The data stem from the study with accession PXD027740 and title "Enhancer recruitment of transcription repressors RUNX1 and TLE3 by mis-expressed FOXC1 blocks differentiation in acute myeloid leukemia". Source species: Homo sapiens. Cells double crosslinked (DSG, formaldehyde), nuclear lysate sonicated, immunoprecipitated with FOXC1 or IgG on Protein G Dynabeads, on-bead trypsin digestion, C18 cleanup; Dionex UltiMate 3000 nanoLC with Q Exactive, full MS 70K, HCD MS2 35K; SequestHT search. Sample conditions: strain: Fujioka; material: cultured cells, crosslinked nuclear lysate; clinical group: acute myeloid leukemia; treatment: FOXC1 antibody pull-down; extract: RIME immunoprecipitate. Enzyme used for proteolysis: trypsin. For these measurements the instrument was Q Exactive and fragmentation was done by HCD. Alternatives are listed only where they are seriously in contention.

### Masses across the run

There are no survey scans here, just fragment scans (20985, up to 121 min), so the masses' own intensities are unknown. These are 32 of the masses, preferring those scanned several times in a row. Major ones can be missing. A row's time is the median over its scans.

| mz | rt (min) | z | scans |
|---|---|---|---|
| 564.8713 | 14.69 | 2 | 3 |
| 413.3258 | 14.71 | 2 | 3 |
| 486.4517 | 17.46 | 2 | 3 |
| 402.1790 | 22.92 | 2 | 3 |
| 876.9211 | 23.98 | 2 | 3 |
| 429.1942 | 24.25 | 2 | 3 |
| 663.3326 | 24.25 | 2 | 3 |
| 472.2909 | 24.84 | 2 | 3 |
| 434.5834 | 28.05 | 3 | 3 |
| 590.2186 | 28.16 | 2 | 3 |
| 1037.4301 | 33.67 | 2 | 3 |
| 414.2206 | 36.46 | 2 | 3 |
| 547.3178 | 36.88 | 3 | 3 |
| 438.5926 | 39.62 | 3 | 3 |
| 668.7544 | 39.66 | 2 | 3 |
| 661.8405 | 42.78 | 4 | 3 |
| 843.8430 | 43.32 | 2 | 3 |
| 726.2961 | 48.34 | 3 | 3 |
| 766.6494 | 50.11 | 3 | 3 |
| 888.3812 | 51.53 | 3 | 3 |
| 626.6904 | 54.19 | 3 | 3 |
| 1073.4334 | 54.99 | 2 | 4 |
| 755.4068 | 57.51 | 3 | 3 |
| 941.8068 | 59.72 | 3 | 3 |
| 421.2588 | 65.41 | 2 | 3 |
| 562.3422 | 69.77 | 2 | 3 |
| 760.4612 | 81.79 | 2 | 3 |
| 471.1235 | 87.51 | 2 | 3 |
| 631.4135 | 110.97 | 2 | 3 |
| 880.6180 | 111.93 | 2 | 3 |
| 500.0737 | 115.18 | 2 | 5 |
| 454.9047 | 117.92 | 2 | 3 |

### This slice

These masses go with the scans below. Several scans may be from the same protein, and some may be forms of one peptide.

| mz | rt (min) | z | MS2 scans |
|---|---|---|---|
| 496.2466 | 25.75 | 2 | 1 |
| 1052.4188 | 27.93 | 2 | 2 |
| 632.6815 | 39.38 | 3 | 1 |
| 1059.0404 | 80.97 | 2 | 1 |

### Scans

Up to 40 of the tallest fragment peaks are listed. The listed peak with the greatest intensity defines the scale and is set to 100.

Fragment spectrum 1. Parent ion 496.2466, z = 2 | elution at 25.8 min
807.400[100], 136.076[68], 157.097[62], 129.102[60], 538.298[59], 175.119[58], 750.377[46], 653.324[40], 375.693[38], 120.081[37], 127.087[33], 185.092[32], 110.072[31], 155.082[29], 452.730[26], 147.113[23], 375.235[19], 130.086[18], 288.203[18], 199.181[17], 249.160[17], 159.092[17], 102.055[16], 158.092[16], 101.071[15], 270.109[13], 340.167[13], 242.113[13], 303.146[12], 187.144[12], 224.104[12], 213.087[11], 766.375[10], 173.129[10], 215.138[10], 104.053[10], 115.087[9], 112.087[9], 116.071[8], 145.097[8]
Proposed peptides: {"SPGPDYSLR": 0.99}
Identified fragments: 112.087 = immonium R-NH3, 127.087 = int(PG-CO), 136.076 = immonium Y, 155.082 = int(PG), 157.097 = a2, 158.092 = y1-NH3, 175.119 = y1, 185.092 = b2, 213.087 = int(PD), 224.104 = b3-H2O, 242.113 = b3, 270.109 = int(GPD), 288.203 = y2, 375.235 = y3, 375.693 = y6++, 452.730 = y8++, 538.298 = y4, 653.324 = y5, 750.377 = y6, 807.400 = y7

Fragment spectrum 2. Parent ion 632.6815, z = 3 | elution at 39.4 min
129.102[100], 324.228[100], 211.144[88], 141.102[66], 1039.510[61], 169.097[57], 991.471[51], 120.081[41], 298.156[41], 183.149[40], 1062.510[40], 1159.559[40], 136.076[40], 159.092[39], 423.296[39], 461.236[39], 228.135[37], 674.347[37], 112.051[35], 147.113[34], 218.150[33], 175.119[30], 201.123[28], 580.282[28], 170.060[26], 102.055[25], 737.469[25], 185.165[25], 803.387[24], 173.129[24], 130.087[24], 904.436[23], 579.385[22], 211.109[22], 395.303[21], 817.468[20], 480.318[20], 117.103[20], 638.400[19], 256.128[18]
Proposed peptides: {"WKPLLVPASTENVNEAK": 0.99}
Identified fragments: 102.055 = immonium E, 129.102 = y1-H2O, 130.087 = y1-NH3, 147.113 = y1, 159.092 = immonium W, 201.123 = y2-NH3, 218.150 = y2, 256.128 = int(PAS), 298.156 = b2-NH3, 324.228 = int(PLL), 423.296 = int(PLLV), 461.236 = y4, 580.282 = y11++, 638.400 = b5, 674.347 = y6, 737.469 = b6, 803.387 = y7, 904.436 = y8, 991.471 = y9, 1062.510 = y10, 1159.559 = y11

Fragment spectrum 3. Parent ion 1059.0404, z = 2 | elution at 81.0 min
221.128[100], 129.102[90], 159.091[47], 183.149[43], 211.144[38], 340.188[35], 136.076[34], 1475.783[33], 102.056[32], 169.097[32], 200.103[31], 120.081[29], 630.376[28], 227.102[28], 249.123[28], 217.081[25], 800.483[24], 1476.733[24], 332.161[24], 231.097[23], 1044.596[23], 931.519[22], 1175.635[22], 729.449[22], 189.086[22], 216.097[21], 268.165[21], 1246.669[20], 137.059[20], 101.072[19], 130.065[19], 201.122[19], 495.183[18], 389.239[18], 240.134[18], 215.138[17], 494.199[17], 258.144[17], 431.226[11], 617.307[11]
Proposed peptides: {"AQGGTNINDAMLMAVQLLEK": 0.99}
Identified fragments: 101.072 = immonium Q, 102.056 = immonium E, 129.102 = y1-H2O, 200.103 = b2, 216.097 = int(GGT), 258.144 = y2-H2O, 389.239 = y3, 630.376 = y5, 729.449 = y6, 800.483 = y7, 931.519 = y8, 1044.596 = y9, 1175.635 = y10, 1246.669 = y11, 1475.783 = y13

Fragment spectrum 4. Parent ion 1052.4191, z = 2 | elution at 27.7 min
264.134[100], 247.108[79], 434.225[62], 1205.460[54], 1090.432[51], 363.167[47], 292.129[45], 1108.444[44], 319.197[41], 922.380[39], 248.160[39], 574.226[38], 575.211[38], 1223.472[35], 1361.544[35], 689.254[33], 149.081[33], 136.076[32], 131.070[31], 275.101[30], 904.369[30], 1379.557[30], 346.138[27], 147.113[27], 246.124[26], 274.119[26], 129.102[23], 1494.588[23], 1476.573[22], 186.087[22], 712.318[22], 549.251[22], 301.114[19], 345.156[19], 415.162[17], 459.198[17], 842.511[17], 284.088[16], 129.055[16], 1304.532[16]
Proposed peptides: unknown

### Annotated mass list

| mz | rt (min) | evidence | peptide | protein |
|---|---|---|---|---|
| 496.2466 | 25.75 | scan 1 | SPGPDYSLR | GFI1 |
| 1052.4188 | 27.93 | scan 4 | unassigned | - |
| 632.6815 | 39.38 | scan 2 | WKPLLVPASTENVNEAK | ITIH4 of Bos taurus, a contaminant |
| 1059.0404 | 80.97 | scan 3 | AQGGTNINDAMLMAVQLLEK | ITIH4 of Bos taurus, a contaminant |

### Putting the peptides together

- Scans 2 and 3: 2 peptides of Inter-alpha-trypsin inhibitor heavy chain H4 (ITIH4, Q3T052, Bos taurus), a common contaminant. These scans cover residues 323-339 and 347-366 of its 916 residues.